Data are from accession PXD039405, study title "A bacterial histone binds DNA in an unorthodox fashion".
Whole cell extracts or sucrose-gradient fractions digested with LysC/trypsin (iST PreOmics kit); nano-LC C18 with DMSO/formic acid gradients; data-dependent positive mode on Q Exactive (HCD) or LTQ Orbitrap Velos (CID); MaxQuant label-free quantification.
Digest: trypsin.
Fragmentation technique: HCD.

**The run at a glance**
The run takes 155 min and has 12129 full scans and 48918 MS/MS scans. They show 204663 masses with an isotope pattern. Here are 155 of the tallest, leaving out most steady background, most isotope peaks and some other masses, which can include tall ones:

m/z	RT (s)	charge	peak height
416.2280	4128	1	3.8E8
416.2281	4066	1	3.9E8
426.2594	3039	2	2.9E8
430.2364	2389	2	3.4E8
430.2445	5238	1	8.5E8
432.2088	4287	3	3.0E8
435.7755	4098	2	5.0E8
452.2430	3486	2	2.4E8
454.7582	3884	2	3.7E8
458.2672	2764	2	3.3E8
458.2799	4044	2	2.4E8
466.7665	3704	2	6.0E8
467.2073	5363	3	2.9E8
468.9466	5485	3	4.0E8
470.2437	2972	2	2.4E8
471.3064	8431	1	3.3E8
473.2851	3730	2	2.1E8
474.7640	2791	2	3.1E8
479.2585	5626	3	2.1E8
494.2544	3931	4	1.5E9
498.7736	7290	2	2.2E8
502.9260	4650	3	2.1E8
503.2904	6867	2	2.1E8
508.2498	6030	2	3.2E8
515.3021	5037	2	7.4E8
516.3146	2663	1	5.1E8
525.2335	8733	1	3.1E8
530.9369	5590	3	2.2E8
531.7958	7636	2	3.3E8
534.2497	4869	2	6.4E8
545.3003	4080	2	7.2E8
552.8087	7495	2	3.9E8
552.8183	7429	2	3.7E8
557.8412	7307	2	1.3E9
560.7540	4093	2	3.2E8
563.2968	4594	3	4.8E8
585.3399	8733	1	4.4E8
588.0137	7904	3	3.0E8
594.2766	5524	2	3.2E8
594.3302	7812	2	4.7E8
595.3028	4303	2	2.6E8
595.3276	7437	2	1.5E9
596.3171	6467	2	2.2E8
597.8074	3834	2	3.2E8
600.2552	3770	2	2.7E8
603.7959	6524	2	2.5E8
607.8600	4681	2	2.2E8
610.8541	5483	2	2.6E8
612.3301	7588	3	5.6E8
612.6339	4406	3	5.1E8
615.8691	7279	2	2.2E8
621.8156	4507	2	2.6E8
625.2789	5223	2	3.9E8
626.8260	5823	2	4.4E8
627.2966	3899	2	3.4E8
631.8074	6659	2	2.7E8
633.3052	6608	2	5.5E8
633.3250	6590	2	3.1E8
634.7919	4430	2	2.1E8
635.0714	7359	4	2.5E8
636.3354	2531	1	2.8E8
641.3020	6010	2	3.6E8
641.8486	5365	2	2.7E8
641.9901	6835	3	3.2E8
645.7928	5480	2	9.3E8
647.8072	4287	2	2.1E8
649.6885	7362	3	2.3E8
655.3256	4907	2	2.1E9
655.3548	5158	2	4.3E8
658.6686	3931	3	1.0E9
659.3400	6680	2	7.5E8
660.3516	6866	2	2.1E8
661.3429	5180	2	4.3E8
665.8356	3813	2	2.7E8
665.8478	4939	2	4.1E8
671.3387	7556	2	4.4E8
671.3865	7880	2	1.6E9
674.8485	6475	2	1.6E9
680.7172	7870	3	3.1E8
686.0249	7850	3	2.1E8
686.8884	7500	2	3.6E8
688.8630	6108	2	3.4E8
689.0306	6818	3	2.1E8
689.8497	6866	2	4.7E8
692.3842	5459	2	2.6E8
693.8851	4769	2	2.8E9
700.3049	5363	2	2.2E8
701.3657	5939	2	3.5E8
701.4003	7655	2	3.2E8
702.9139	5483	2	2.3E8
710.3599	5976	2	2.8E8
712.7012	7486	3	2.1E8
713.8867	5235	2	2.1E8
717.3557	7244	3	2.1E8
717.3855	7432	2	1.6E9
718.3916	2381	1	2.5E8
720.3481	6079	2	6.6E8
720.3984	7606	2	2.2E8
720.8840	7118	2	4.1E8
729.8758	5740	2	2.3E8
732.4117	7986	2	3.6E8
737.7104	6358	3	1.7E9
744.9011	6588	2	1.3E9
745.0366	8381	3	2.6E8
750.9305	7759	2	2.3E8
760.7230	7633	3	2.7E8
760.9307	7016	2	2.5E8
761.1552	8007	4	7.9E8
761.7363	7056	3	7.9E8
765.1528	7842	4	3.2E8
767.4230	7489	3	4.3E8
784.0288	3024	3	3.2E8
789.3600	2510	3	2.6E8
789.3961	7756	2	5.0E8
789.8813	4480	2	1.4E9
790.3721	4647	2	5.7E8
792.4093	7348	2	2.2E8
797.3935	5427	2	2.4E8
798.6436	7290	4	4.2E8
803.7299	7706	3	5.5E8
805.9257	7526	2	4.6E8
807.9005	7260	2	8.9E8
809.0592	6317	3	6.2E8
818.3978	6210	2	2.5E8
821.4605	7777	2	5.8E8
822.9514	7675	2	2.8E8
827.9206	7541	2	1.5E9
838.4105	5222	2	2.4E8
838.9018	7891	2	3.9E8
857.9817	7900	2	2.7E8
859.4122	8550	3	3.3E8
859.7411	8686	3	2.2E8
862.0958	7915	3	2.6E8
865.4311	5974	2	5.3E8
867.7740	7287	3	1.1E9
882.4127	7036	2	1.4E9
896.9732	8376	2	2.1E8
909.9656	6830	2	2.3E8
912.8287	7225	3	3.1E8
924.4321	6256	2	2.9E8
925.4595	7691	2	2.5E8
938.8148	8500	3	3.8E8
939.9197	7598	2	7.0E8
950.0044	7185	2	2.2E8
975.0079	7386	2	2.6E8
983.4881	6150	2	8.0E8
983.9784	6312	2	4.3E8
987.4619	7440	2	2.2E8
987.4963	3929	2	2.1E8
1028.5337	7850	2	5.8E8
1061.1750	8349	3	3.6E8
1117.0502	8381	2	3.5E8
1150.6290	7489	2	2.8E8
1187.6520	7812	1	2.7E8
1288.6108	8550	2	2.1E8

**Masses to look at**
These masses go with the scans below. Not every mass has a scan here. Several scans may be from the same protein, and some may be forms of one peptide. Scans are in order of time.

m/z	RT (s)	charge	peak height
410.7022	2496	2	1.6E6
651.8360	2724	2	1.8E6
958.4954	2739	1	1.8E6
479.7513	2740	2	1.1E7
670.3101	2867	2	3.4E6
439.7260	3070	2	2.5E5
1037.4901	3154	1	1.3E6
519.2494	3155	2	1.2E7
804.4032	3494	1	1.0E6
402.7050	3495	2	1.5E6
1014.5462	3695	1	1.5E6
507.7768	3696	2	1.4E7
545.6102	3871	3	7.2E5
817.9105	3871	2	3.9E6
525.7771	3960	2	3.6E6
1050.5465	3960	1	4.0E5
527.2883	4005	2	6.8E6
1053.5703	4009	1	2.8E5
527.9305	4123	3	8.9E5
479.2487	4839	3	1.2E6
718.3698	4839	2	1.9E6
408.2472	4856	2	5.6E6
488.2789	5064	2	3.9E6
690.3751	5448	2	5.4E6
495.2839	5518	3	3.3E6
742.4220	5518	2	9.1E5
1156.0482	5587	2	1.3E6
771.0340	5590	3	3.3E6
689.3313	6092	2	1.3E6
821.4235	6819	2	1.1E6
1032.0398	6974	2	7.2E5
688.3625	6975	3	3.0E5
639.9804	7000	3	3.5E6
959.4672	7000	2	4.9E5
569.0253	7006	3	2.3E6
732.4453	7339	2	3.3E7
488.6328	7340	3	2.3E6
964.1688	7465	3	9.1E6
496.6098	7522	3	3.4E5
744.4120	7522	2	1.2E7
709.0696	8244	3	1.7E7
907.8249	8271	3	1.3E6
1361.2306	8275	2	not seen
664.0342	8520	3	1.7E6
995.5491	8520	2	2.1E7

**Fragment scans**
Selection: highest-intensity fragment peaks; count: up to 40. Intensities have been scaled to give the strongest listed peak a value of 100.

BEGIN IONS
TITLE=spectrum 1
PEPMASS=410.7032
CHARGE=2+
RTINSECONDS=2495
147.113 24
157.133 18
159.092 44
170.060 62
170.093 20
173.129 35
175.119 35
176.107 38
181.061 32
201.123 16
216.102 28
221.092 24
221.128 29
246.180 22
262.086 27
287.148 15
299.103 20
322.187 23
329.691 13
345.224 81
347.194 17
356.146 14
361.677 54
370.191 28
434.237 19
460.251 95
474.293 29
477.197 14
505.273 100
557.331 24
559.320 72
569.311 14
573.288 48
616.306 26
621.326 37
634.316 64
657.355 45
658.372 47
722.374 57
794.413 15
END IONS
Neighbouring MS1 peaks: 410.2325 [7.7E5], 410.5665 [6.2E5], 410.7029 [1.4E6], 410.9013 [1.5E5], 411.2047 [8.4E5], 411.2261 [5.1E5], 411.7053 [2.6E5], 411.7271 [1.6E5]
Best candidate: NM[Oxidation]VDGIR
Assignment confidence: 0.99
Protein: Putative N-acetylneuraminic acid synthetase (neuB, Q6MMF1)
Ions assigned:
- y1, 175.12
- b2, 262.09
- y3, 345.22
- y4, 460.25
- y5, 559.32

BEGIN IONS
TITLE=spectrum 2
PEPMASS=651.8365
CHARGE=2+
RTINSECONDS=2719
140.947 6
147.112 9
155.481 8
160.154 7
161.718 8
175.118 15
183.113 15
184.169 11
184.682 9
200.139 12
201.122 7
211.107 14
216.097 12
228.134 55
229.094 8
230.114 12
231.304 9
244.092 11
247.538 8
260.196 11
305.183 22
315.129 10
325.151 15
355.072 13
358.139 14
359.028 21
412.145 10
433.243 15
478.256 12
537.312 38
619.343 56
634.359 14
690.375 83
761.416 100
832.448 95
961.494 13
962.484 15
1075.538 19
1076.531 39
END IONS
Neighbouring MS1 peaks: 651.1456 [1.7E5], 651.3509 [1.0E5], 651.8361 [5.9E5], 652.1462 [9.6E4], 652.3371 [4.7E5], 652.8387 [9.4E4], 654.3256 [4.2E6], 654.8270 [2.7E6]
Best candidate: LNNEAAASVQSAK
Assignment confidence: 0.99
Protein: Uncharacterized protein (Bd3702, Q6MH56)
Ions assigned:
- y1, 147.11
- a2, 200.14
- y2-NH3, 201.12
- b2-NH3, 211.11
- int QS, 216.10
- b2, 228.13
- int NN, 229.09
- int AAS, 230.11
- int NE, 244.09
- y3, 305.18
- int NEA, 315.13
- b3-NH3, 325.15
- int NNE, 358.14
- y4, 433.24
- y6, 619.34
- y7, 690.38
- y8, 761.42
- y9, 832.45
- y10, 961.49
- y11, 1075.54

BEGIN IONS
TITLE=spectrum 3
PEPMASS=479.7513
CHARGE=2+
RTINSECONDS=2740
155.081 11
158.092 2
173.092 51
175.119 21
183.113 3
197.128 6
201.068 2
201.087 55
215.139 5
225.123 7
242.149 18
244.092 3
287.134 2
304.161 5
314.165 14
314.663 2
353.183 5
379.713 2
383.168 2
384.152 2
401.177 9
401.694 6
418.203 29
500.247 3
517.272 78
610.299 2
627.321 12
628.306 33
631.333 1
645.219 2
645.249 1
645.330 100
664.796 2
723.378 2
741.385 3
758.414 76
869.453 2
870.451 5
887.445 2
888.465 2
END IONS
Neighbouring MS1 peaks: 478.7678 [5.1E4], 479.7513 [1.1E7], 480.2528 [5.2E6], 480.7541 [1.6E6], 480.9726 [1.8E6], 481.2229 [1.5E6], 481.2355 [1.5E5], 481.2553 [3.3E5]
Best candidate: AEIQVNER
Assignment confidence: 0.99
Protein: Putative N-acetylneuraminic acid synthetase (neuB, Q6MMF1)
Ions assigned:
- y1-NH3, 158.09
- a2, 173.09
- y1, 175.12
- b2, 201.09
- int IQ, 242.15
- int NE, 244.09
- y2-NH3, 287.13
- y2, 304.16
- y6^2+, 379.71
- y3-NH3, 401.18
- y3, 418.20
- y4-NH3, 500.25
- y4, 517.27
- y5-H2O, 627.32
- y5-NH3, 628.31
- y5, 645.33
- y6-NH3, 741.39
- y6, 758.41
- y7-H2O, 869.45

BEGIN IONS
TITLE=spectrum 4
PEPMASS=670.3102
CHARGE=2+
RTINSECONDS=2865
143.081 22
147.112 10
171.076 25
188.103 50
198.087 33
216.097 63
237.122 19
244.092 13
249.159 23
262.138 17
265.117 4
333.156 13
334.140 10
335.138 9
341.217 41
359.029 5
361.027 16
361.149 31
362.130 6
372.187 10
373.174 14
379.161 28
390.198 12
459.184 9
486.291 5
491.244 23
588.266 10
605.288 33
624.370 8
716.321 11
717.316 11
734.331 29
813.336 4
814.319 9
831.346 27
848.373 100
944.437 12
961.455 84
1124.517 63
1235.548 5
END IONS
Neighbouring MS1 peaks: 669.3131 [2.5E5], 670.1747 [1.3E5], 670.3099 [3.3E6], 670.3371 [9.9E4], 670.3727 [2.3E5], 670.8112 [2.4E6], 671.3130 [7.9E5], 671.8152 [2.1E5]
Best candidate: NTYLNENTQDK
Assignment confidence: 0.99
Protein: Uncharacterized protein (Bd3702, Q6MH56)
Ions assigned:
- y1, 147.11
- a2, 188.10
- b2-H2O, 198.09
- b2, 216.10
- int TY-CO, 237.12
- int NE, 244.09
- y2, 262.14
- int TY, 265.12
- b3-H2O, 361.15
- b3-NH3, 362.13
- y3-H2O, 372.19
- y3-NH3, 373.17
- b3, 379.16
- y3, 390.20
- int NENT, 459.18
- y4, 491.24
- y5, 605.29
- y6-H2O, 716.32
- b6-H2O, 717.32
- y6, 734.33
- y7-NH3, 831.35
- y7, 848.37
- y8-NH3, 944.44
- y8, 961.46
- y9, 1124.52

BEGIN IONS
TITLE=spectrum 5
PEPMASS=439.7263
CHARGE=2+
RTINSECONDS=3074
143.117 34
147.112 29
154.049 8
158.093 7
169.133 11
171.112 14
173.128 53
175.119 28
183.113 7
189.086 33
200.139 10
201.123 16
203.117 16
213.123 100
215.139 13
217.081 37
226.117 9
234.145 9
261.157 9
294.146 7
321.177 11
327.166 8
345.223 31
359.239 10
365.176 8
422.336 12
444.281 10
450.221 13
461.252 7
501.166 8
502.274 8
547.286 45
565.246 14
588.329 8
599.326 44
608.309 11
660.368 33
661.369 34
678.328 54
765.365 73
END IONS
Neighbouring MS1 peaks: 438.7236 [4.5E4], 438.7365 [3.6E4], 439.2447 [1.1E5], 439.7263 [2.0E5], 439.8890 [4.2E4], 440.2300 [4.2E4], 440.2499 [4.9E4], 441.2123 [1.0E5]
Best candidate: LSLDESSK
Assignment confidence: 0.99
Protein: Uncharacterized protein (Bd2644, Q6MJX2)
Ions assigned:
- y1, 147.11
- a2, 173.13
- b2-H2O, 183.11
- b2, 201.12
- y2, 234.15
- y3, 321.18
- y4, 450.22
- y5, 565.25
- y6, 678.33
- y7, 765.37

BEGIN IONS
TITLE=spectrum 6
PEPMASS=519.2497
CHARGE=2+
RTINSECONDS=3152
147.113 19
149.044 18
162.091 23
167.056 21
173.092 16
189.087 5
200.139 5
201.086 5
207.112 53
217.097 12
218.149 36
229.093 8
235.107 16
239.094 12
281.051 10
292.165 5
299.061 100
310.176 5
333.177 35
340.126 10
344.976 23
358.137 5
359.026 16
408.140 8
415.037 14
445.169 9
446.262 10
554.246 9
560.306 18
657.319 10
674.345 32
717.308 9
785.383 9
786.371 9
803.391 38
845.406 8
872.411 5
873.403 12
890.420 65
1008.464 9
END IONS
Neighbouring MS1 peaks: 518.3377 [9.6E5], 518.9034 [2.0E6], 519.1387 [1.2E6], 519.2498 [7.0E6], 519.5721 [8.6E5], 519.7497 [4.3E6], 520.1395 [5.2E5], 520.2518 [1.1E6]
Best candidate: FSENNLDAK
Assignment confidence: 0.99
Protein: Putative N-acetylneuraminic acid synthetase (neuB, Q6MMF1)
Ions assigned:
- y1, 147.11
- y2-H2O, 200.14
- a2, 207.11
- b2-H2O, 217.10
- y2, 218.15
- int NN, 229.09
- b2, 235.11
- y3, 333.18
- int ENN-H2O, 340.13
- int ENN, 358.14
- int SENN, 445.17
- y4, 446.26
- y5, 560.31
- y6-NH3, 657.32
- y6, 674.35
- y7-H2O, 785.38
- y7, 803.39
- y8-H2O, 872.41
- y8, 890.42

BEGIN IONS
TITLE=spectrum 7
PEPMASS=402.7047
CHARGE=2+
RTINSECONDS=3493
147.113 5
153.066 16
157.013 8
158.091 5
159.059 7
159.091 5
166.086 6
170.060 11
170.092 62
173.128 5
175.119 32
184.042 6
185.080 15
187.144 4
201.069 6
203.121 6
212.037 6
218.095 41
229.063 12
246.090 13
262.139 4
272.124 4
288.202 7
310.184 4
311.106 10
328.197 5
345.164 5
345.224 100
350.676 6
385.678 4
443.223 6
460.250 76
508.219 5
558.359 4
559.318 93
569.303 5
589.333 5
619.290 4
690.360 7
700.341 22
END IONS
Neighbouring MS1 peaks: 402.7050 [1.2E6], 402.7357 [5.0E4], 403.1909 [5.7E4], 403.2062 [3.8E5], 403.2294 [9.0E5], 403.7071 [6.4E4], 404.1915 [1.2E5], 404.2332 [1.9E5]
Relative to scan 1, this peptide measures about 16.00 Da lighter. Shared peaks include that scan's y1, y3, y4 and y5. Moved by the same mass: scan 1's b2 to 246.09.
Best candidate: NMVDGIR
Assignment confidence: 0.99
Protein: Putative N-acetylneuraminic acid synthetase (neuB, Q6MMF1)
Ions assigned:
- y1-NH3, 158.09
- y1, 175.12
- a2, 218.10
- b2-NH3, 229.06
- b2, 246.09
- int VDG, 272.12
- y2, 288.20
- y3-NH3, 328.20
- y3, 345.22
- y4-NH3, 443.22
- y4, 460.25
- y5, 559.32
- y6, 690.36

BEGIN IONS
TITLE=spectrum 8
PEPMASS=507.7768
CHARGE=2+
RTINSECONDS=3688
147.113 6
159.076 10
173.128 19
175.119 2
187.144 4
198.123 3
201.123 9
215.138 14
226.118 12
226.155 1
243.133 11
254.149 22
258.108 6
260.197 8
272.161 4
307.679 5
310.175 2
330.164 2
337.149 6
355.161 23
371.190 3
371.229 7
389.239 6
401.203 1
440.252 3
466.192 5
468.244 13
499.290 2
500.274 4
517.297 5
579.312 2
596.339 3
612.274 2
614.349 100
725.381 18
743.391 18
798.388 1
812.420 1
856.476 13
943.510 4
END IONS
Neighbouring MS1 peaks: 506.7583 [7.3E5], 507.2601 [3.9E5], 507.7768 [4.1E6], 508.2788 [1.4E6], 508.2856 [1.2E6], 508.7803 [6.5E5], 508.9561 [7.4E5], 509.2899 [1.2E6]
Best candidate: ASLEPQELK
Assignment confidence: 0.99
Protein: Putative N-acetylneuraminic acid synthetase (neuB, Q6MMF1)
Ions assigned:
- y1, 147.11
- b2, 159.08
- int SL-CO, 173.13
- int PQ-CO, 198.12
- int SL, 201.12
- int LE-CO, 215.14
- int PQ, 226.12
- int LE, 243.13
- b3-H2O, 254.15
- int QE, 258.11
- y2, 260.20
- b3, 272.16
- y5^2+, 307.68
- int SLE, 330.16
- int EPQ-H2O, 337.15
- int EPQ, 355.16
- int QEL, 371.19
- y3-H2O, 371.23
- y3, 389.24
- b4, 401.20
- int LEPQ, 468.24
- y4-H2O, 499.29
- y4-NH3, 500.27
- y4, 517.30
- y5-H2O, 596.34
- y5, 614.35
- y6-H2O, 725.38
- y6, 743.39
- y7, 856.48
- y8, 943.51

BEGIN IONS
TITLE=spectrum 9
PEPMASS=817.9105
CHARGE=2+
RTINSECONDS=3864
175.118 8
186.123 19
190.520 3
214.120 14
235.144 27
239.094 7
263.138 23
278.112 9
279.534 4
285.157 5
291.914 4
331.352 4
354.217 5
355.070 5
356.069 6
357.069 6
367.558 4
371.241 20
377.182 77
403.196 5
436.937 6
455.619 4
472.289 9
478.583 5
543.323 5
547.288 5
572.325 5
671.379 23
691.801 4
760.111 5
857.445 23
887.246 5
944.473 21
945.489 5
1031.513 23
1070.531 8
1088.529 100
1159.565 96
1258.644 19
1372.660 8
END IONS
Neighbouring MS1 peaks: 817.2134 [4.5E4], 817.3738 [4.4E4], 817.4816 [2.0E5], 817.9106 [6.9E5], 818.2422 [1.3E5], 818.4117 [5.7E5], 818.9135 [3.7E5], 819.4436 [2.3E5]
Best candidate: VYNVAGSSGEGAATPVR
Assignment confidence: 0.99
Protein: Uncharacterized protein (Bd3702, Q6MH56)
Ions assigned:
- y1, 175.12
- int NV-CO, 186.12
- int NV, 214.12
- a2, 235.14
- b2, 263.14
- int YN, 278.11
- int NVA, 285.16
- y3-NH3, 354.22
- y3, 371.24
- b3, 377.18
- y4, 472.29
- y5, 543.32
- b5, 547.29
- y7, 671.38
- y9, 857.45
- y10, 944.47
- y11, 1031.51
- y12-H2O, 1070.53
- y12, 1088.53
- y13, 1159.57
- y14, 1258.64
- y15, 1372.66

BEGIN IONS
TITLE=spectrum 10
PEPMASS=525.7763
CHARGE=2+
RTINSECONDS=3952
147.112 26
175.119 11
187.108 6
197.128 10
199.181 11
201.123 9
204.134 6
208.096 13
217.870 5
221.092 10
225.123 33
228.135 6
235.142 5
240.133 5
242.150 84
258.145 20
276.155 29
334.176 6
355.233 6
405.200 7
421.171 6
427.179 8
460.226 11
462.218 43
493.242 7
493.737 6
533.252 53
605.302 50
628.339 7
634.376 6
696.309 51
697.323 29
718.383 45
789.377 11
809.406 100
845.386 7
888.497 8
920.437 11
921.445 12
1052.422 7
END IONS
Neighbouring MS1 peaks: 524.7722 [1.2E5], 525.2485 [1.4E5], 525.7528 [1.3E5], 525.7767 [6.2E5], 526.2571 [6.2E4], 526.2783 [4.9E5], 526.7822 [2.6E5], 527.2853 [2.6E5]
Best candidate: LQLYAGEEK
Assignment confidence: 0.99
Protein: Uncharacterized protein (Bd2644, Q6MJX2)
Ions assigned:
- y1, 147.11
- b2-NH3, 225.12
- b2, 242.15
- y2-H2O, 258.15
- y2, 276.16
- b3, 355.23
- y3, 405.20
- int YAGE, 421.17
- y8-H2O^2+, 460.23
- y4, 462.22
- y5, 533.25
- b6-H2O, 628.34
- y6, 696.31
- y7, 809.41
- y8-NH3, 920.44
- y8-NH3 M+1, 921.45

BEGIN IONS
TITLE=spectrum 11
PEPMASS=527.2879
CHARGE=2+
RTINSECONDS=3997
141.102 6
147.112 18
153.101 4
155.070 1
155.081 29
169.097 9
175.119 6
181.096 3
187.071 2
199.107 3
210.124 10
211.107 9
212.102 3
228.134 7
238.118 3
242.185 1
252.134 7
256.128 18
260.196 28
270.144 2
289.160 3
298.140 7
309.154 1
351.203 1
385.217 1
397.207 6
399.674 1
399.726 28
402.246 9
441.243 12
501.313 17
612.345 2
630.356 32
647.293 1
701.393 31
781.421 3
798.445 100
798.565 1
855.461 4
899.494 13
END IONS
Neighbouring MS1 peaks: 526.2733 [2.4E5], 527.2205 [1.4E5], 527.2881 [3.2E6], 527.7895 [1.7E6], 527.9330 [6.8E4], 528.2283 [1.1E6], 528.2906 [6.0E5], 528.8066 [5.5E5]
Best candidate: GPTPAEVLNR
Assignment confidence: 0.99
Protein: Putative N-acetylneuraminic acid synthetase (neuB, Q6MMF1)
Ions assigned:
- int PA-CO, 141.10
- b2, 155.08
- int PA, 169.10
- y1, 175.12
- int PT-H2O, 181.10
- int PT, 199.11
- a3, 228.13
- b3-H2O, 238.12
- int TPA-H2O, 252.13
- b3, 256.13
- int TPA, 270.14
- y2, 289.16
- int PAE, 298.14
- y6^2+, 351.20
- y3-NH3, 385.22
- int PAEV, 397.21
- y7^2+, 399.73
- y3, 402.25
- y8-H2O^2+, 441.24
- y4, 501.31
- y5-H2O, 612.35
- y5, 630.36
- y6, 701.39
- y7-NH3, 781.42
- y7, 798.45
- y8, 899.49

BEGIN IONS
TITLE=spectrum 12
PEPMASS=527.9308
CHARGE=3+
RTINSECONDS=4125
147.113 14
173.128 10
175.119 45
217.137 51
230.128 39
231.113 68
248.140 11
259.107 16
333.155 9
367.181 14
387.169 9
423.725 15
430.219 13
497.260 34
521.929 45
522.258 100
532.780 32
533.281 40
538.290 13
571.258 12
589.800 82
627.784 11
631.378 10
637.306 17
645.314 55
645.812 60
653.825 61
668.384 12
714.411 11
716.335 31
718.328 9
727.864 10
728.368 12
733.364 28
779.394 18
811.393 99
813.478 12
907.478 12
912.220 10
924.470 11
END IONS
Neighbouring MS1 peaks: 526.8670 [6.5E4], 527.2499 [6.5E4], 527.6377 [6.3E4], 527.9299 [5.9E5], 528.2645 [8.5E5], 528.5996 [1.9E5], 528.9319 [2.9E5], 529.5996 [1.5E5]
Best candidate: QFQNAFISEEGRR
Assignment confidence: 0.99
Protein: Putative N-acetylneuraminic acid synthetase (neuB, Q6MMF1)
Ions assigned:
- y1, 175.12
- a2, 248.14
- b2-NH3, 259.11
- int NAF, 333.16
- y6^2+, 367.18
- b3-NH3, 387.17
- y7^2+, 423.73
- y8^2+, 497.26
- p-H2O^3+, 521.93
- p-NH3^3+, 522.26
- y9^2+, 532.78
- y9^2+ M+1, 533.28
- b5-H2O, 571.26
- y10^2+, 589.80
- y11-NH3^2+, 645.31
- y11-NH3^2+ M+1, 645.81
- y11^2+, 653.83
- y6-NH3, 716.34
- b6-H2O, 718.33
- y6, 733.36

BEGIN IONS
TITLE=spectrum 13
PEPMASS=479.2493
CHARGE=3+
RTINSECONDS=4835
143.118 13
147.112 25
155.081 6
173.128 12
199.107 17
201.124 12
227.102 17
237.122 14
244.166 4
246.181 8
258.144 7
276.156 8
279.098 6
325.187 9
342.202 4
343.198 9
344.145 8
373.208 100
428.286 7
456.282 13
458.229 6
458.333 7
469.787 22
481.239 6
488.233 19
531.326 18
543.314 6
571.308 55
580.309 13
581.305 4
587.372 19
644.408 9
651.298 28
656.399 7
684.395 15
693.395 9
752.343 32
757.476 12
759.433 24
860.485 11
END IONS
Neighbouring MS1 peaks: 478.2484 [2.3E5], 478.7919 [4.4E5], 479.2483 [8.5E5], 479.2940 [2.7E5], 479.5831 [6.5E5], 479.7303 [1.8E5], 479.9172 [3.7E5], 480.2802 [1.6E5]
Best candidate: KVDIDITYDPEK
Assignment confidence: 0.99
Protein: Uncharacterized protein (Bd2644, Q6MJX2)
Ions assigned:
- y1, 147.11
- int PE-CO, 199.11
- int PE, 227.10
- y2-H2O, 258.14
- y2, 276.16
- int YD, 279.10
- b3-H2O, 325.19
- int IDI, 342.20
- b3, 343.20
- int DID, 344.15
- y3, 373.21
- a4, 428.29
- b4, 456.28
- y4, 488.23
- a5, 543.31
- b5, 571.31
- y5, 651.30
- a6, 656.40
- b6, 684.40
- y6, 752.34

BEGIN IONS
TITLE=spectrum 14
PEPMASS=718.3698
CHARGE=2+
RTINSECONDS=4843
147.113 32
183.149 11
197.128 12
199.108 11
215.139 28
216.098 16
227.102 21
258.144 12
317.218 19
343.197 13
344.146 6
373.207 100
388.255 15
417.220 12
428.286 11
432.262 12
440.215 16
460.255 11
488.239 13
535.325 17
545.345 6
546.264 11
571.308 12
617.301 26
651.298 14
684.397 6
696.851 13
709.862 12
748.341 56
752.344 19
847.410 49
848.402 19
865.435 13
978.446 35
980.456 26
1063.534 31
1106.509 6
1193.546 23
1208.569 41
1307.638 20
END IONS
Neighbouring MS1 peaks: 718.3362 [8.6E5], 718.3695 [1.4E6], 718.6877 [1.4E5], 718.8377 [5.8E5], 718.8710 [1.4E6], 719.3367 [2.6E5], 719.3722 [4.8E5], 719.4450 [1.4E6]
Same neutral mass as scan 13, at another charge and at about the same time. Shared peaks include scan 13's b3, b5, b6, y1, y3, y4, y5 and y6.
Best candidate: KVDIDITYDPEK
Assignment confidence: 0.99
Protein: Uncharacterized protein (Bd2644, Q6MJX2)
Ions assigned:
- y1, 147.11
- int IT-H2O, 197.13
- int PE-CO, 199.11
- int IT, 215.14
- int PE, 227.10
- y2-H2O, 258.14
- b3, 343.20
- int DID, 344.15
- y3, 373.21
- y4, 488.24
- b5, 571.31
- y5, 651.30
- b6, 684.40
- p-NH3^2+, 709.86
- y6, 752.34
- y7-NH3, 848.40
- y7, 865.44
- y8, 980.46
- b9, 1063.53
- y10, 1208.57
- y11, 1307.64
Another precursor seems to contribute: ELSQMVMAEQNR (2+), giving y3 417.22, y4 546.26, y5 617.30, y6 748.34, y7 847.41, y8 978.45, y9 1106.51, y10 1193.55

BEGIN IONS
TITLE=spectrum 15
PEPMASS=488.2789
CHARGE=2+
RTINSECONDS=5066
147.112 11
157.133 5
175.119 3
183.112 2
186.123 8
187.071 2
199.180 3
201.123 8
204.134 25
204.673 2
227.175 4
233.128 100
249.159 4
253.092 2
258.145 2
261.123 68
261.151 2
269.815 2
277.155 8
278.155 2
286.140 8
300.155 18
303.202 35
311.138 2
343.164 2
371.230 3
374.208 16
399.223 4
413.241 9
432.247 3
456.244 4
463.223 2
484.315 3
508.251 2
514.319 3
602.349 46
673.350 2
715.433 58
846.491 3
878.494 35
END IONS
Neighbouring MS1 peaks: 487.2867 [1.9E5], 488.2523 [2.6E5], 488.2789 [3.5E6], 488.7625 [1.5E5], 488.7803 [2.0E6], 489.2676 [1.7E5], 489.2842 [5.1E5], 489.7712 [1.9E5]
Best candidate: PYILGEVGK
Assignment confidence: 0.99
Protein: Uncharacterized protein (Bd2644, Q6MJX2)
Ions assigned:
- y1, 147.11
- y2-H2O, 186.12
- int GE, 187.07
- int IL-CO, 199.18
- y2, 204.13
- int IL, 227.18
- a2, 233.13
- int YI-CO, 249.16
- b2, 261.12
- int YI, 277.16
- int GEV, 286.14
- int LGE, 300.16
- y3, 303.20
- b3, 374.21
- int LGEV, 399.22
- int ILGE, 413.24
- y4, 432.25
- y6, 602.35
- b6, 673.35
- y7, 715.43
- y8, 878.49

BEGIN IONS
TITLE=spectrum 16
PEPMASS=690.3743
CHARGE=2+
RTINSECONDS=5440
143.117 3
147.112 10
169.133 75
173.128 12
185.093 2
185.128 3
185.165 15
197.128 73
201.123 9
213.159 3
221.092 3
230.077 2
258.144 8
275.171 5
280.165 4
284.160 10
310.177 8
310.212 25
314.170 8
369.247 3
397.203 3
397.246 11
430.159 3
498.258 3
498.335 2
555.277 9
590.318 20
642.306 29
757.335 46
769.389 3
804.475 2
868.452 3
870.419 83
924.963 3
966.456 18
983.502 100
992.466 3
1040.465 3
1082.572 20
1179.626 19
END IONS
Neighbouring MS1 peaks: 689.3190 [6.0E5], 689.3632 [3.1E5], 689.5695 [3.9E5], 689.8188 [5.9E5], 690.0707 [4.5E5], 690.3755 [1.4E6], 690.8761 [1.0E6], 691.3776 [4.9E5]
Best candidate: LSPVIIDSGTSYK
Assignment confidence: 0.99
Protein: Uncharacterized protein (Bd2644, Q6MJX2)
Ions assigned:
- y1, 147.11
- int PV-CO, 169.13
- a2, 173.13
- int SP, 185.09
- int VI-CO, 185.17
- int PV, 197.13
- b2, 201.12
- int VI, 213.16
- b3-H2O, 280.17
- int SPV, 284.16
- y2, 310.18
- int PVI, 310.21
- a4, 369.25
- y3, 397.20
- b4, 397.25
- y4, 498.26
- y5, 555.28
- y11^2+, 590.32
- y6, 642.31
- y7, 757.34
- y8, 870.42
- y9, 983.50
- y10, 1082.57
- y11, 1179.63

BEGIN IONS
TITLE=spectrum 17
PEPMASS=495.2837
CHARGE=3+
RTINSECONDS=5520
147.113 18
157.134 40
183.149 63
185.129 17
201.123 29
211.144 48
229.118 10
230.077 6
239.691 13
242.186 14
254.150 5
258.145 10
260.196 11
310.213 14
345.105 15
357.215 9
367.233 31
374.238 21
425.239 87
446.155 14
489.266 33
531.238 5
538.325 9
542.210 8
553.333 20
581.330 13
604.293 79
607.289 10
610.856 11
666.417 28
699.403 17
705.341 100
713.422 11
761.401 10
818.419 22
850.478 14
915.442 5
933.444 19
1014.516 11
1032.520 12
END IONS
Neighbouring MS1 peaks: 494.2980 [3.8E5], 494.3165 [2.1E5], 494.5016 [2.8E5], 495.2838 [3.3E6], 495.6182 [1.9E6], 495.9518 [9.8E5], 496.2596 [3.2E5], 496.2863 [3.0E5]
Best candidate: IKPIVDLTDDNLK
Assignment confidence: 0.98
Protein: Uncharacterized protein (Bd3702, Q6MH56)
Ions assigned:
- y1, 147.11
- int PI-CO, 183.15
- int DL-CO, 201.12
- int PI, 211.14
- int DL, 229.12
- int DN, 230.08
- b2, 242.19
- y2, 260.20
- int PIV, 310.21
- int DDN, 345.11
- y3-NH3, 357.22
- y3, 374.24
- int PIVD, 425.24
- int TDDN, 446.16
- y4, 489.27
- int PIVDL, 538.33
- y5, 604.29
- b6, 666.42
- y6, 705.34
- y7, 818.42
- y8-H2O, 915.44
- y8, 933.44
- y9-H2O, 1014.52
- y9, 1032.52

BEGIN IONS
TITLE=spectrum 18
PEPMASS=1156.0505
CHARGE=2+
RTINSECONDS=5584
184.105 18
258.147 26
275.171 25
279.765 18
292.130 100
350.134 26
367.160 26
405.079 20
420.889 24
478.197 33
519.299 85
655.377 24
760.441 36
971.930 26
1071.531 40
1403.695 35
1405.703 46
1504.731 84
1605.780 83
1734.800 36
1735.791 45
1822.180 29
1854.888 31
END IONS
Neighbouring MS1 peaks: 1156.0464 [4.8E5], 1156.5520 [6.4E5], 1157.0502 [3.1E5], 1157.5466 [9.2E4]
Best candidate: ADYQVETTGNNETQLQMIQK
Assignment confidence: 0.90
Protein: Putative N-acetylneuraminic acid synthetase (neuB, Q6MMF1)
Ions assigned:
- y2-NH3, 258.15
- y2, 275.17
- int YQ, 292.13
- b3, 350.13
- b4, 478.20
- y4, 519.30
- y6, 760.44
- y12, 1403.70
- y13, 1504.73
- y14, 1605.78
- y15, 1734.80
- y15 M+1, 1735.79

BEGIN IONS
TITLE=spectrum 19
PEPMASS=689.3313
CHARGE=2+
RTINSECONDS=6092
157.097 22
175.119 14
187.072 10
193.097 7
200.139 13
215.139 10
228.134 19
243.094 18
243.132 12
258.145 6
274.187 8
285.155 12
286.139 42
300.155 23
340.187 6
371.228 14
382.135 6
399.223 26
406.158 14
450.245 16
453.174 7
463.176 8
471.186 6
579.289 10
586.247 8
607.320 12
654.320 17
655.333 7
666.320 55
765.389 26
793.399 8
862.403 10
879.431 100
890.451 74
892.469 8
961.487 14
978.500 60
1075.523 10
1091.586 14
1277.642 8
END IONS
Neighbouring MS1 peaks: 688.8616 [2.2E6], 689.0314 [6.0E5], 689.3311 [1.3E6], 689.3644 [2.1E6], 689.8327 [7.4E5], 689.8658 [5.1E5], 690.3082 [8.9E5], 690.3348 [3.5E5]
Best candidate: GSGTNAPWGFEVR
Assignment confidence: 0.99
Protein: Uncharacterized protein (Bd2644, Q6MJX2)
Ions assigned:
- y1, 175.12
- y2, 274.19
- b6-NH3, 471.19
- y5, 607.32
- y6, 793.40
- y7, 890.45
- y8, 961.49
- y9, 1075.52
Another precursor seems to contribute: VGELVNVSEGFAR (2+), giving b2 157.10, b3 286.14, b4 399.22, y4 450.25, y5 579.29, y6 666.32, y7 765.39, y8 879.43, y9 978.50, y10 1091.59, y12 1277.64

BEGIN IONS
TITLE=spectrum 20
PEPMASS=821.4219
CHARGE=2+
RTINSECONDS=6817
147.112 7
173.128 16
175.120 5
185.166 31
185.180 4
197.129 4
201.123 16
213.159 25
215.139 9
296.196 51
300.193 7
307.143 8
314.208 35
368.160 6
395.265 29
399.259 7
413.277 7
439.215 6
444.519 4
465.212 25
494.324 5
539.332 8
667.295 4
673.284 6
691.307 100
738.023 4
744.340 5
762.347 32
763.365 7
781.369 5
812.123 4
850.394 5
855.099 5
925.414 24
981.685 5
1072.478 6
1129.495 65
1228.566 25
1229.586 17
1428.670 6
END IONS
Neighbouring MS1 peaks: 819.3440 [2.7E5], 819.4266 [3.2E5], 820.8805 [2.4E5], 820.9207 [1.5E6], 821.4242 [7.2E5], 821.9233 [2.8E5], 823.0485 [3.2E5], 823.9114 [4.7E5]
Best candidate: VITVVGFYAPEGTC[Carbamidomethyl]K picked at isotope +1
Assignment confidence: 0.99
Protein: Uncharacterized protein (Bd2644, Q6MJX2)
Ions assigned:
- y1, 147.11
- int TV-CO, 173.13
- a2, 185.17
- int IT-H2O, 197.13
- int TV, 201.12
- b2, 213.16
- int IT, 215.14
- b3-H2O, 296.20
- int TVV, 300.19
- y2, 307.14
- b3, 314.21
- int GFY, 368.16
- b4-H2O, 395.27
- b4, 413.28
- y4, 465.21
- y6, 691.31
- y7-H2O, 744.34
- y7, 762.35
- y8, 925.41
- y9, 1072.48
- y10, 1129.50
- y11, 1228.57
- y13, 1428.67

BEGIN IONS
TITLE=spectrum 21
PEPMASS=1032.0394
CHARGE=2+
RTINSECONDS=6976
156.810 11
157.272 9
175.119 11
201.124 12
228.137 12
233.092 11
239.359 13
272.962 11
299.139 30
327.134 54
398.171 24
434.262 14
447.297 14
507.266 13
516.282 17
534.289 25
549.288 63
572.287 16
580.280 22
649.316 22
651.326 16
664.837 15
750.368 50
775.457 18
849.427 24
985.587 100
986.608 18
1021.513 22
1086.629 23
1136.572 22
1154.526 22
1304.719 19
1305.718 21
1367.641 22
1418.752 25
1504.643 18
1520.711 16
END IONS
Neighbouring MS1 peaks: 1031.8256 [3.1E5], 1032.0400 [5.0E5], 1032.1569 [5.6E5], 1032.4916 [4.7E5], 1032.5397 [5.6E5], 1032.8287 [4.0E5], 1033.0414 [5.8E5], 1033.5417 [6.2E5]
Best candidate: LGNGTTTNSMTPILIDSSIK
Assignment confidence: 0.90
Protein: Uncharacterized protein (Bd2644, Q6MJX2)
Ions assigned:
- y4, 434.26
- y5, 549.29
- y7, 775.46
- y9, 985.59
- y10, 1086.63
- y12, 1304.72
- y12 M+1, 1305.72
- y13, 1418.75

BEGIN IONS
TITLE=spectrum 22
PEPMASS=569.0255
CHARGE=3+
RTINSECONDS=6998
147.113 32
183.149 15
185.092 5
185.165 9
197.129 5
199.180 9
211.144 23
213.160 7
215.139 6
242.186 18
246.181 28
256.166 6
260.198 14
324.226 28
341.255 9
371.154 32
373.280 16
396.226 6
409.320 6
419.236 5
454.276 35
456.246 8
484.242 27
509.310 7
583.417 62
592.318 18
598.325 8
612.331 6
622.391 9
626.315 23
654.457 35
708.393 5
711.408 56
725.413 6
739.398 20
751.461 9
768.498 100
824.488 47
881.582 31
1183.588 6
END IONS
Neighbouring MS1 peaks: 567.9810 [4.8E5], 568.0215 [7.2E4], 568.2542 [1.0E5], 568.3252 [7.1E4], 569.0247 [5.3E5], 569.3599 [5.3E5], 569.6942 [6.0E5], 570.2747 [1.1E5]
Best candidate: LKVPSGEIINAPLLLK
Assignment confidence: 0.99
Protein: Putative N-acetylneuraminic acid synthetase (neuB, Q6MMF1)
Ions assigned:
- y1, 147.11
- int PS, 185.09
- int VP, 197.13
- b4-NH3^2+, 211.14
- b2, 242.19
- y2, 260.20
- b3-NH3, 324.23
- b3, 341.26
- int PSGE, 371.15
- y3, 373.28
- int INAP, 396.23
- int PSGEI, 484.24
- y5, 583.42
- y6, 654.46
- b7, 711.41
- y7, 768.50
- b8, 824.49
- y8, 881.58

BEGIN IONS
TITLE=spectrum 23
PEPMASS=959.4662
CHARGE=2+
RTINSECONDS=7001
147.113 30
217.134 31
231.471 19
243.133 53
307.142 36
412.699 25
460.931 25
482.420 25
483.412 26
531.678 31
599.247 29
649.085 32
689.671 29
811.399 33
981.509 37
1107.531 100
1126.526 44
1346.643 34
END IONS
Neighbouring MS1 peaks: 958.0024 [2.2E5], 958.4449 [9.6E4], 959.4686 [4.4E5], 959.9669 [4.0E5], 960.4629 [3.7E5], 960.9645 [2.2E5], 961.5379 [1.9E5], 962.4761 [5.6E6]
Best candidate: LELDEEAHAVLVEYC[Carbamidomethyl]K
Assignment confidence: 0.90
Protein: Putative N-acetylneuraminic acid synthetase (neuB, Q6MMF1)
Ions assigned:
- y1, 147.11
- b2, 243.13
- y2, 307.14
- y4, 599.25
- y6, 811.40
- y8, 981.51
- b10, 1107.53

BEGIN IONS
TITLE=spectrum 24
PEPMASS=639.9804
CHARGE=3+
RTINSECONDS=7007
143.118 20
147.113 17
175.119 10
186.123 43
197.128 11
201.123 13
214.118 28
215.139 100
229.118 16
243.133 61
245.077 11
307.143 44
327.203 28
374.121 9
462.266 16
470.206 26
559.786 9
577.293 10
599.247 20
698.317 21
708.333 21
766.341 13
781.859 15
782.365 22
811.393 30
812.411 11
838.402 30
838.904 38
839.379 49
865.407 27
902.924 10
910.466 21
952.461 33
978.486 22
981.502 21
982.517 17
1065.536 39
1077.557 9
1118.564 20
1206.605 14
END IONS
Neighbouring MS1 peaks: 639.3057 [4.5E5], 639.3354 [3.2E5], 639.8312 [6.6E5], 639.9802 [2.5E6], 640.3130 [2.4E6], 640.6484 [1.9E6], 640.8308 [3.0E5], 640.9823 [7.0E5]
The same neutral mass as scan 23, at another charge and at about the same time. Recurring here: scan 23's b2, y1, y2, y4, y6 and y8.
Best candidate: LELDEEAHAVLVEYC[Carbamidomethyl]K
Assignment confidence: 0.99
Protein: Putative N-acetylneuraminic acid synthetase (neuB, Q6MMF1)
Ions assigned:
- y1, 147.11
- int LD-CO, 201.12
- a2, 215.14
- int LD, 229.12
- b2, 243.13
- int DE, 245.08
- y2, 307.14
- int DEE, 374.12
- y3, 470.21
- y9^2+, 559.79
- y4, 599.25
- y5, 698.32
- y13^2+, 781.86
- y13^2+ M+1, 782.37
- y6, 811.39
- y14^2+, 838.40
- y14^2+ M+1, 838.90
- y15^2+, 902.92
- y7, 910.47
- y8, 981.50
- y9, 1118.56

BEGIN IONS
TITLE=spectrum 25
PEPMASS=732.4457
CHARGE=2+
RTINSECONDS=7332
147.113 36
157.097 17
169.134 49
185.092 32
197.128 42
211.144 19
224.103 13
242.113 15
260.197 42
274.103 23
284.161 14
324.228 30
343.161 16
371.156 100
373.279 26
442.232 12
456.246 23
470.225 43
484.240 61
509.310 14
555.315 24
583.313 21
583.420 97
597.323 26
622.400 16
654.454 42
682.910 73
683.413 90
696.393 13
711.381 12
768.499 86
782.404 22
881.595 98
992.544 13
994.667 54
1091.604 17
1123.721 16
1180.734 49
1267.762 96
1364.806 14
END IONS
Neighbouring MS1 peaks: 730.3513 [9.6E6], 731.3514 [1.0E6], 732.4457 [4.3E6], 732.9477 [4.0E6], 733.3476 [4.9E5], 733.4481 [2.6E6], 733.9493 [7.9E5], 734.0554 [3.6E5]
Compared with scan 22, this peptide measures about 241.18 Da lighter. Shared peaks include scan 22's y1, y2, y3, y5, y6 and y7. Moved by the same mass: that scan's b7 to 470.23 (b5 here), b8 to 583.31 (b6 here).
Best candidate: VPSGEIINAPLLLK
Assignment confidence: 0.99
Protein: Putative N-acetylneuraminic acid synthetase (neuB, Q6MMF1)
Ions assigned:
- y1, 147.11
- int PS-CO, 157.10
- a2, 169.13
- int PS, 185.09
- b2, 197.13
- int PL, 211.14
- int PSG-H2O, 224.10
- int PSG, 242.11
- y2, 260.20
- int SGE, 274.10
- b3, 284.16
- int PLL, 324.23
- int PSGE, 371.16
- y3, 373.28
- a5, 442.23
- b5, 470.23
- int PSGEI, 484.24
- a6, 555.32
- b6, 583.31
- y5, 583.42
- int PSGEII, 597.32
- y6, 654.45
- y13^2+, 682.91
- y13^2+ M+1, 683.41
- b7, 696.39
- y7, 768.50
- y9, 994.67
- b11, 1091.60
- y10, 1123.72
- y11, 1180.73
- y12, 1267.76
- y13, 1364.81

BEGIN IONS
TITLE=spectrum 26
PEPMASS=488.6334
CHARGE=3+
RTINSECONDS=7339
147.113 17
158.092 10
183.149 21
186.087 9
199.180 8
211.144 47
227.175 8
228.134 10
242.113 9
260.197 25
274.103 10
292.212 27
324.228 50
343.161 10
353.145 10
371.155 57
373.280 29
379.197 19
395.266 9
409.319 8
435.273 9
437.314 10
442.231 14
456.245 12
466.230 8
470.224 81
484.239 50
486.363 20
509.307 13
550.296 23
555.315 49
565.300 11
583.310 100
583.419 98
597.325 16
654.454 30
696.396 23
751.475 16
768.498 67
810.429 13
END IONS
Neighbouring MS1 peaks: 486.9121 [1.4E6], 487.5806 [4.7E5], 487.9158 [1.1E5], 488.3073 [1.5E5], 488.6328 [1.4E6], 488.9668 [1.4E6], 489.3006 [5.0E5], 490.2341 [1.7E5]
Same neutral mass as scan 25, in a different charge state and at about the same time. Shared peaks include that scan's b6, b7, y1, y2, y3, y5, y6 and y7.
Best candidate: VPSGEIINAPLLLK
Assignment confidence: 0.99
Protein: Putative N-acetylneuraminic acid synthetase (neuB, Q6MMF1)
Ions assigned:
- y1, 147.11
- int NA-CO, 158.09
- int PL-CO, 183.15
- int NA, 186.09
- int II-CO, 199.18
- int PL, 211.14
- int II, 227.18
- int IN, 228.13
- int PSG, 242.11
- y2, 260.20
- int SGE, 274.10
- y5^2+, 292.21
- int PLL, 324.23
- int PSGE, 371.16
- y3, 373.28
- int APLL, 395.27
- int PLLL, 437.31
- a5, 442.23
- b5, 470.22
- int PSGEI, 484.24
- y4, 486.36
- a6, 555.32
- b6-H2O, 565.30
- b6, 583.31
- y5, 583.42
- int PSGEII, 597.33
- y6, 654.45
- b7, 696.40
- y7-NH3, 751.48
- y7, 768.50
- b8, 810.43

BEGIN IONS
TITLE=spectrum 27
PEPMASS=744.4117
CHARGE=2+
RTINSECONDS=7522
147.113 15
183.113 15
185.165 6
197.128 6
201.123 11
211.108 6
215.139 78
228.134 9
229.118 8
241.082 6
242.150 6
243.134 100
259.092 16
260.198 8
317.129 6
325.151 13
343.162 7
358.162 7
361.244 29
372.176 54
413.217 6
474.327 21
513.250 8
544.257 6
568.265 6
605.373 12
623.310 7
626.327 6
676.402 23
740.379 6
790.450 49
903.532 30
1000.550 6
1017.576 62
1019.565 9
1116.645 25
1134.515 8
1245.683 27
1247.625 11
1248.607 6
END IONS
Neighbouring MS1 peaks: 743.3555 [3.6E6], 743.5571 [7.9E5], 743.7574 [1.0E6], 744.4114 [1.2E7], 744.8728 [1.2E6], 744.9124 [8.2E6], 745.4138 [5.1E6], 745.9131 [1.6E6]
Best candidate: LEEVNLNAMLTIK
Assignment confidence: 0.99
Protein: Putative N-acetylneuraminic acid synthetase (neuB, Q6MMF1)
Ions assigned:
- y1, 147.11
- int EV-CO, 201.12
- int EV-H2O, 211.11
- a2, 215.14
- int NL, 228.13
- int EV, 229.12
- int EE-H2O, 241.08
- b2, 243.13
- int EE, 259.09
- y2, 260.20
- int NAM, 317.13
- int EVN-H2O, 325.15
- int EVN, 343.16
- int EEV, 358.16
- y3, 361.24
- b3, 372.18
- int NLNA, 413.22
- y4, 474.33
- b5-NH3, 568.27
- y5, 605.37
- y6, 676.40
- y7, 790.45
- y8, 903.53
- y9-NH3, 1000.55
- y9, 1017.58
- y10, 1116.65
- y11, 1245.68

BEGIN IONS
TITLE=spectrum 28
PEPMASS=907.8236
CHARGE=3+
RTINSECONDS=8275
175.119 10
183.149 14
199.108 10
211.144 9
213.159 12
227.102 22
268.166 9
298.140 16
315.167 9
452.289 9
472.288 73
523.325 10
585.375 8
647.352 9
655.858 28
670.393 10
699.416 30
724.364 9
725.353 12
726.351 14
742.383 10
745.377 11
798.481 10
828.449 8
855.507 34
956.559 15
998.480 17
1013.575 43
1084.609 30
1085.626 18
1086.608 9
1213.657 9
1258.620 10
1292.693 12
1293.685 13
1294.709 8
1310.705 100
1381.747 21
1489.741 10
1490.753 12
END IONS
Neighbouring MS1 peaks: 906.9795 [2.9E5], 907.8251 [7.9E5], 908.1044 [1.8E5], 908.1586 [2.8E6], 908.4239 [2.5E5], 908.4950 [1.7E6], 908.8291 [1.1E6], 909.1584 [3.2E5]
Best candidate: GGNSELLAFAGPLLAPEAGTGVNIPLSR
Assignment confidence: 0.90
Protein: Uncharacterized protein (Bd3702, Q6MH56)
Ions assigned:
- y1, 175.12
- int PL-CO, 183.15
- int PE-CO, 199.11
- int PL, 211.14
- int PE, 227.10
- int GPL, 268.17
- int APE, 298.14
- int GTGV, 315.17
- y4, 472.29
- y5, 585.38
- y13-NH3^2+, 647.35
- y13^2+, 655.86
- y6, 699.42
- b8-H2O, 724.36
- b8-NH3, 725.35
- b8, 742.38
- y7, 798.48
- y8, 855.51
- y9, 956.56
- y10, 1013.58
- y11, 1084.61
- y12, 1213.66
- y13-H2O, 1292.69
- y13-NH3, 1293.69
- y13, 1310.71
- y14, 1381.75

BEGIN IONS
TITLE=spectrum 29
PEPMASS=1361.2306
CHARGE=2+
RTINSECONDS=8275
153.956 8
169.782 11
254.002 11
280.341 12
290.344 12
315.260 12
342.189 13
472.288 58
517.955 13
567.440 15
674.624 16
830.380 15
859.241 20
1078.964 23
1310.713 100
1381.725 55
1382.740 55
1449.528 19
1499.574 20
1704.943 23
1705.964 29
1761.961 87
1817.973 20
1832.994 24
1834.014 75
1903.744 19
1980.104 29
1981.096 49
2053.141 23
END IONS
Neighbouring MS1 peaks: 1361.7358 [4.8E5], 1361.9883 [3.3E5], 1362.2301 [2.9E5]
Same neutral mass as scan 28, at another charge and at about the same time. Shared peaks include that scan's y4, y13 and y14.
Best candidate: GGNSELLAFAGPLLAPEAGTGVNIPLSR
Assignment confidence: 0.90
Protein: Uncharacterized protein (Bd3702, Q6MH56)
Ions assigned:
- y4, 472.29
- y13, 1310.71
- y14, 1381.73
- y14 M+1, 1382.74
- y17, 1704.94
- y18, 1761.96
- y19, 1832.99

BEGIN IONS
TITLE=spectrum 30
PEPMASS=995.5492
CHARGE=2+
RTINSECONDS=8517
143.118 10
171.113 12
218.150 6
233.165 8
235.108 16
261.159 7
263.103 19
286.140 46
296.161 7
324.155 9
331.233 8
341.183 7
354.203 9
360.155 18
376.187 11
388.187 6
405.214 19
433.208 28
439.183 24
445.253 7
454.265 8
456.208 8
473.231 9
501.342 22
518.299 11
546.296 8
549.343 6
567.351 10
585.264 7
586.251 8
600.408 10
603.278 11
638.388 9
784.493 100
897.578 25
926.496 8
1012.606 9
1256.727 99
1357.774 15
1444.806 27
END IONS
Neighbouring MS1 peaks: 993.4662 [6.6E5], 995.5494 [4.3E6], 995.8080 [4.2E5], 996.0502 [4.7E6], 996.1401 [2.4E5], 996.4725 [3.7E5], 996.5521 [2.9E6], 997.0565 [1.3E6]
Best candidate: GIDFLSTPFDIPSVGLLAK
Assignment confidence: 0.99
Protein: Putative N-acetylneuraminic acid synthetase (neuB, Q6MMF1)
Ions assigned:
- a2, 143.12
- b2, 171.11
- y2, 218.15
- int FL-CO, 233.17
- int DF-CO, 235.11
- int FL, 261.16
- int DF, 263.10
- b3, 286.14
- y3, 331.23
- int PSVG, 341.18
- int PFD, 360.16
- int IDF, 376.19
- a4, 405.21
- b4, 433.21
- int PSVGL, 454.27
- y5, 501.34
- a5, 518.30
- b5, 546.30
- int PSVGLL, 567.35
- y6, 600.41
- y8, 784.49
- y9, 897.58
- y10, 1012.61
- y12, 1256.73
- y13, 1357.77
- y14, 1444.81

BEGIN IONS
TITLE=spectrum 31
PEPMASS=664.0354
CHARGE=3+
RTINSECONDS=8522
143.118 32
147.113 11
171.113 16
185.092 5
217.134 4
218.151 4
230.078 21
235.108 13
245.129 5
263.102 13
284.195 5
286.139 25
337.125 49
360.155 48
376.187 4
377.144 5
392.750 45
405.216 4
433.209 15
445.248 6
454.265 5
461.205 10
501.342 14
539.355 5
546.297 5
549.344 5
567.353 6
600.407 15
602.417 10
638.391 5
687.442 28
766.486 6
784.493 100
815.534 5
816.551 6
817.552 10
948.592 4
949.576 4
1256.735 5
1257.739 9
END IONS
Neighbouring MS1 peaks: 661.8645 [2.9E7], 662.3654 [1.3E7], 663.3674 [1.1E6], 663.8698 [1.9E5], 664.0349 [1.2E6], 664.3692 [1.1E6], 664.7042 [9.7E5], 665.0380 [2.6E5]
Same neutral mass as scan 30, in a different charge state and at about the same time. The peaks in common include that scan's b3, b4, b5, y2, y5, y6, y8 and y12.
Best candidate: GIDFLSTPFDIPSVGLLAK
Assignment confidence: 0.99
Protein: Putative N-acetylneuraminic acid synthetase (neuB, Q6MMF1)
Ions assigned:
- a2, 143.12
- y1, 147.11
- b2, 171.11
- int PS, 185.09
- int PF-CO, 217.13
- y2, 218.15
- int DF-CO, 235.11
- int PF, 245.13
- int DF, 263.10
- int GLL, 284.20
- b3, 286.14
- int PFD, 360.16
- int IDF, 376.19
- y8^2+, 392.75
- a4, 405.22
- b4, 433.21
- int PSVGL, 454.27
- int TPFD, 461.21
- y5, 501.34
- b5, 546.30
- int PSVGLL, 567.35
- y6, 600.41
- y7, 687.44
- y8-H2O, 766.49
- y8, 784.49
- y12, 1256.74

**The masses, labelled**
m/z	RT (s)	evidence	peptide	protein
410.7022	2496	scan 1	NM[Oxidation]VDGIR	neuB
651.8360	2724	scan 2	LNNEAAASVQSAK	Uncharacterized protein (Q6MH56)
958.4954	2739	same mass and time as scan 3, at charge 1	AEIQVNER	neuB
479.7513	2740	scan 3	AEIQVNER	neuB
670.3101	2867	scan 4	NTYLNENTQDK	Uncharacterized protein (Q6MH56)
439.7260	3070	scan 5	LSLDESSK	Uncharacterized protein (Q6MJX2)
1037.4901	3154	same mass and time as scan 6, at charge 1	FSENNLDAK	neuB
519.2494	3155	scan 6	FSENNLDAK	neuB
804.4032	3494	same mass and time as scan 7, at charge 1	NMVDGIR	neuB
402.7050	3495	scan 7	NMVDGIR	neuB
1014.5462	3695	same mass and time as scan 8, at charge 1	ASLEPQELK	neuB
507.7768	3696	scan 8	ASLEPQELK	neuB
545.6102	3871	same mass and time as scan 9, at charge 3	VYNVAGSSGEGAATPVR	Uncharacterized protein (Q6MH56)
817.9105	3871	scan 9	VYNVAGSSGEGAATPVR	Uncharacterized protein (Q6MH56)
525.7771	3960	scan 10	LQLYAGEEK	Uncharacterized protein (Q6MJX2)
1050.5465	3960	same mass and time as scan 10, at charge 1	LQLYAGEEK	Uncharacterized protein (Q6MJX2)
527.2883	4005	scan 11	GPTPAEVLNR	neuB
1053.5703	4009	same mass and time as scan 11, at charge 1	GPTPAEVLNR	neuB
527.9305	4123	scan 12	QFQNAFISEEGRR	neuB
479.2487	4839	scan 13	KVDIDITYDPEK	Uncharacterized protein (Q6MJX2)
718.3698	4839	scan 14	KVDIDITYDPEK	Uncharacterized protein (Q6MJX2)
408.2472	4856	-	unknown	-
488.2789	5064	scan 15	PYILGEVGK	Uncharacterized protein (Q6MJX2)
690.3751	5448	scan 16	LSPVIIDSGTSYK	Uncharacterized protein (Q6MJX2)
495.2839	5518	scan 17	IKPIVDLTDDNLK	Uncharacterized protein (Q6MH56)
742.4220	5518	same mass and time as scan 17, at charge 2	IKPIVDLTDDNLK	Uncharacterized protein (Q6MH56)
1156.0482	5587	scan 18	ADYQVETTGNNETQLQMIQK	neuB
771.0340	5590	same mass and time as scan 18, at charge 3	ADYQVETTGNNETQLQMIQK	neuB
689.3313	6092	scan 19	GSGTNAPWGFEVR	Uncharacterized protein (Q6MJX2)
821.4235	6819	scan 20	VITVVGFYAPEGTC[Carbamidomethyl]K picked at isotope +1	Uncharacterized protein (Q6MJX2)
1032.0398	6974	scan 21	LGNGTTTNSMTPILIDSSIK	Uncharacterized protein (Q6MJX2)
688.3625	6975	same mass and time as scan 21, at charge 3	LGNGTTTNSMTPILIDSSIK	Uncharacterized protein (Q6MJX2)
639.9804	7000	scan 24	LELDEEAHAVLVEYC[Carbamidomethyl]K	neuB
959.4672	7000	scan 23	LELDEEAHAVLVEYC[Carbamidomethyl]K	neuB
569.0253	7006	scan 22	LKVPSGEIINAPLLLK	neuB
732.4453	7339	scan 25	VPSGEIINAPLLLK	neuB
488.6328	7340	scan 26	VPSGEIINAPLLLK	neuB
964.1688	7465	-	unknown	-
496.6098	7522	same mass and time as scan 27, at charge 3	LEEVNLNAMLTIK	neuB
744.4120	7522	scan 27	LEEVNLNAMLTIK	neuB
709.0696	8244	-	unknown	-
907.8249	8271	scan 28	GGNSELLAFAGPLLAPEAGTGVNIPLSR	Uncharacterized protein (Q6MH56)
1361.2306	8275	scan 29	GGNSELLAFAGPLLAPEAGTGVNIPLSR	Uncharacterized protein (Q6MH56)
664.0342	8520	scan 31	GIDFLSTPFDIPSVGLLAK	neuB
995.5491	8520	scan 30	GIDFLSTPFDIPSVGLLAK	neuB

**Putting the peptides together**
- Scans 1, 3, 6, 7, 8, 11, 12, 18, 22, 23, 24, 25, 26, 27, 30 and 31: 12 peptides of Putative N-acetylneuraminic acid synthetase (neuB, Q6MMF1). These scans cover residues 52-87, 90-108, 115-130, 172-184, 203-215, 262-277, 289-298 and 309-325 of its 356 residues.
- Scans 2, 4, 9, 17, 28 and 29: 5 peptides of Uncharacterized protein (Bd3702, Q6MH56). These scans cover residues 200-212, 236-252, 333-343, 367-394 and 458-470 of its 470 residues.
- Scans 5, 10, 13, 14, 15, 16, 19, 20 and 21: 8 peptides of Uncharacterized protein (Bd2644, Q6MJX2). These scans cover residues 21-28, 120-134, 149-178, 426-438, 681-693 and 722-741 of its 891 residues.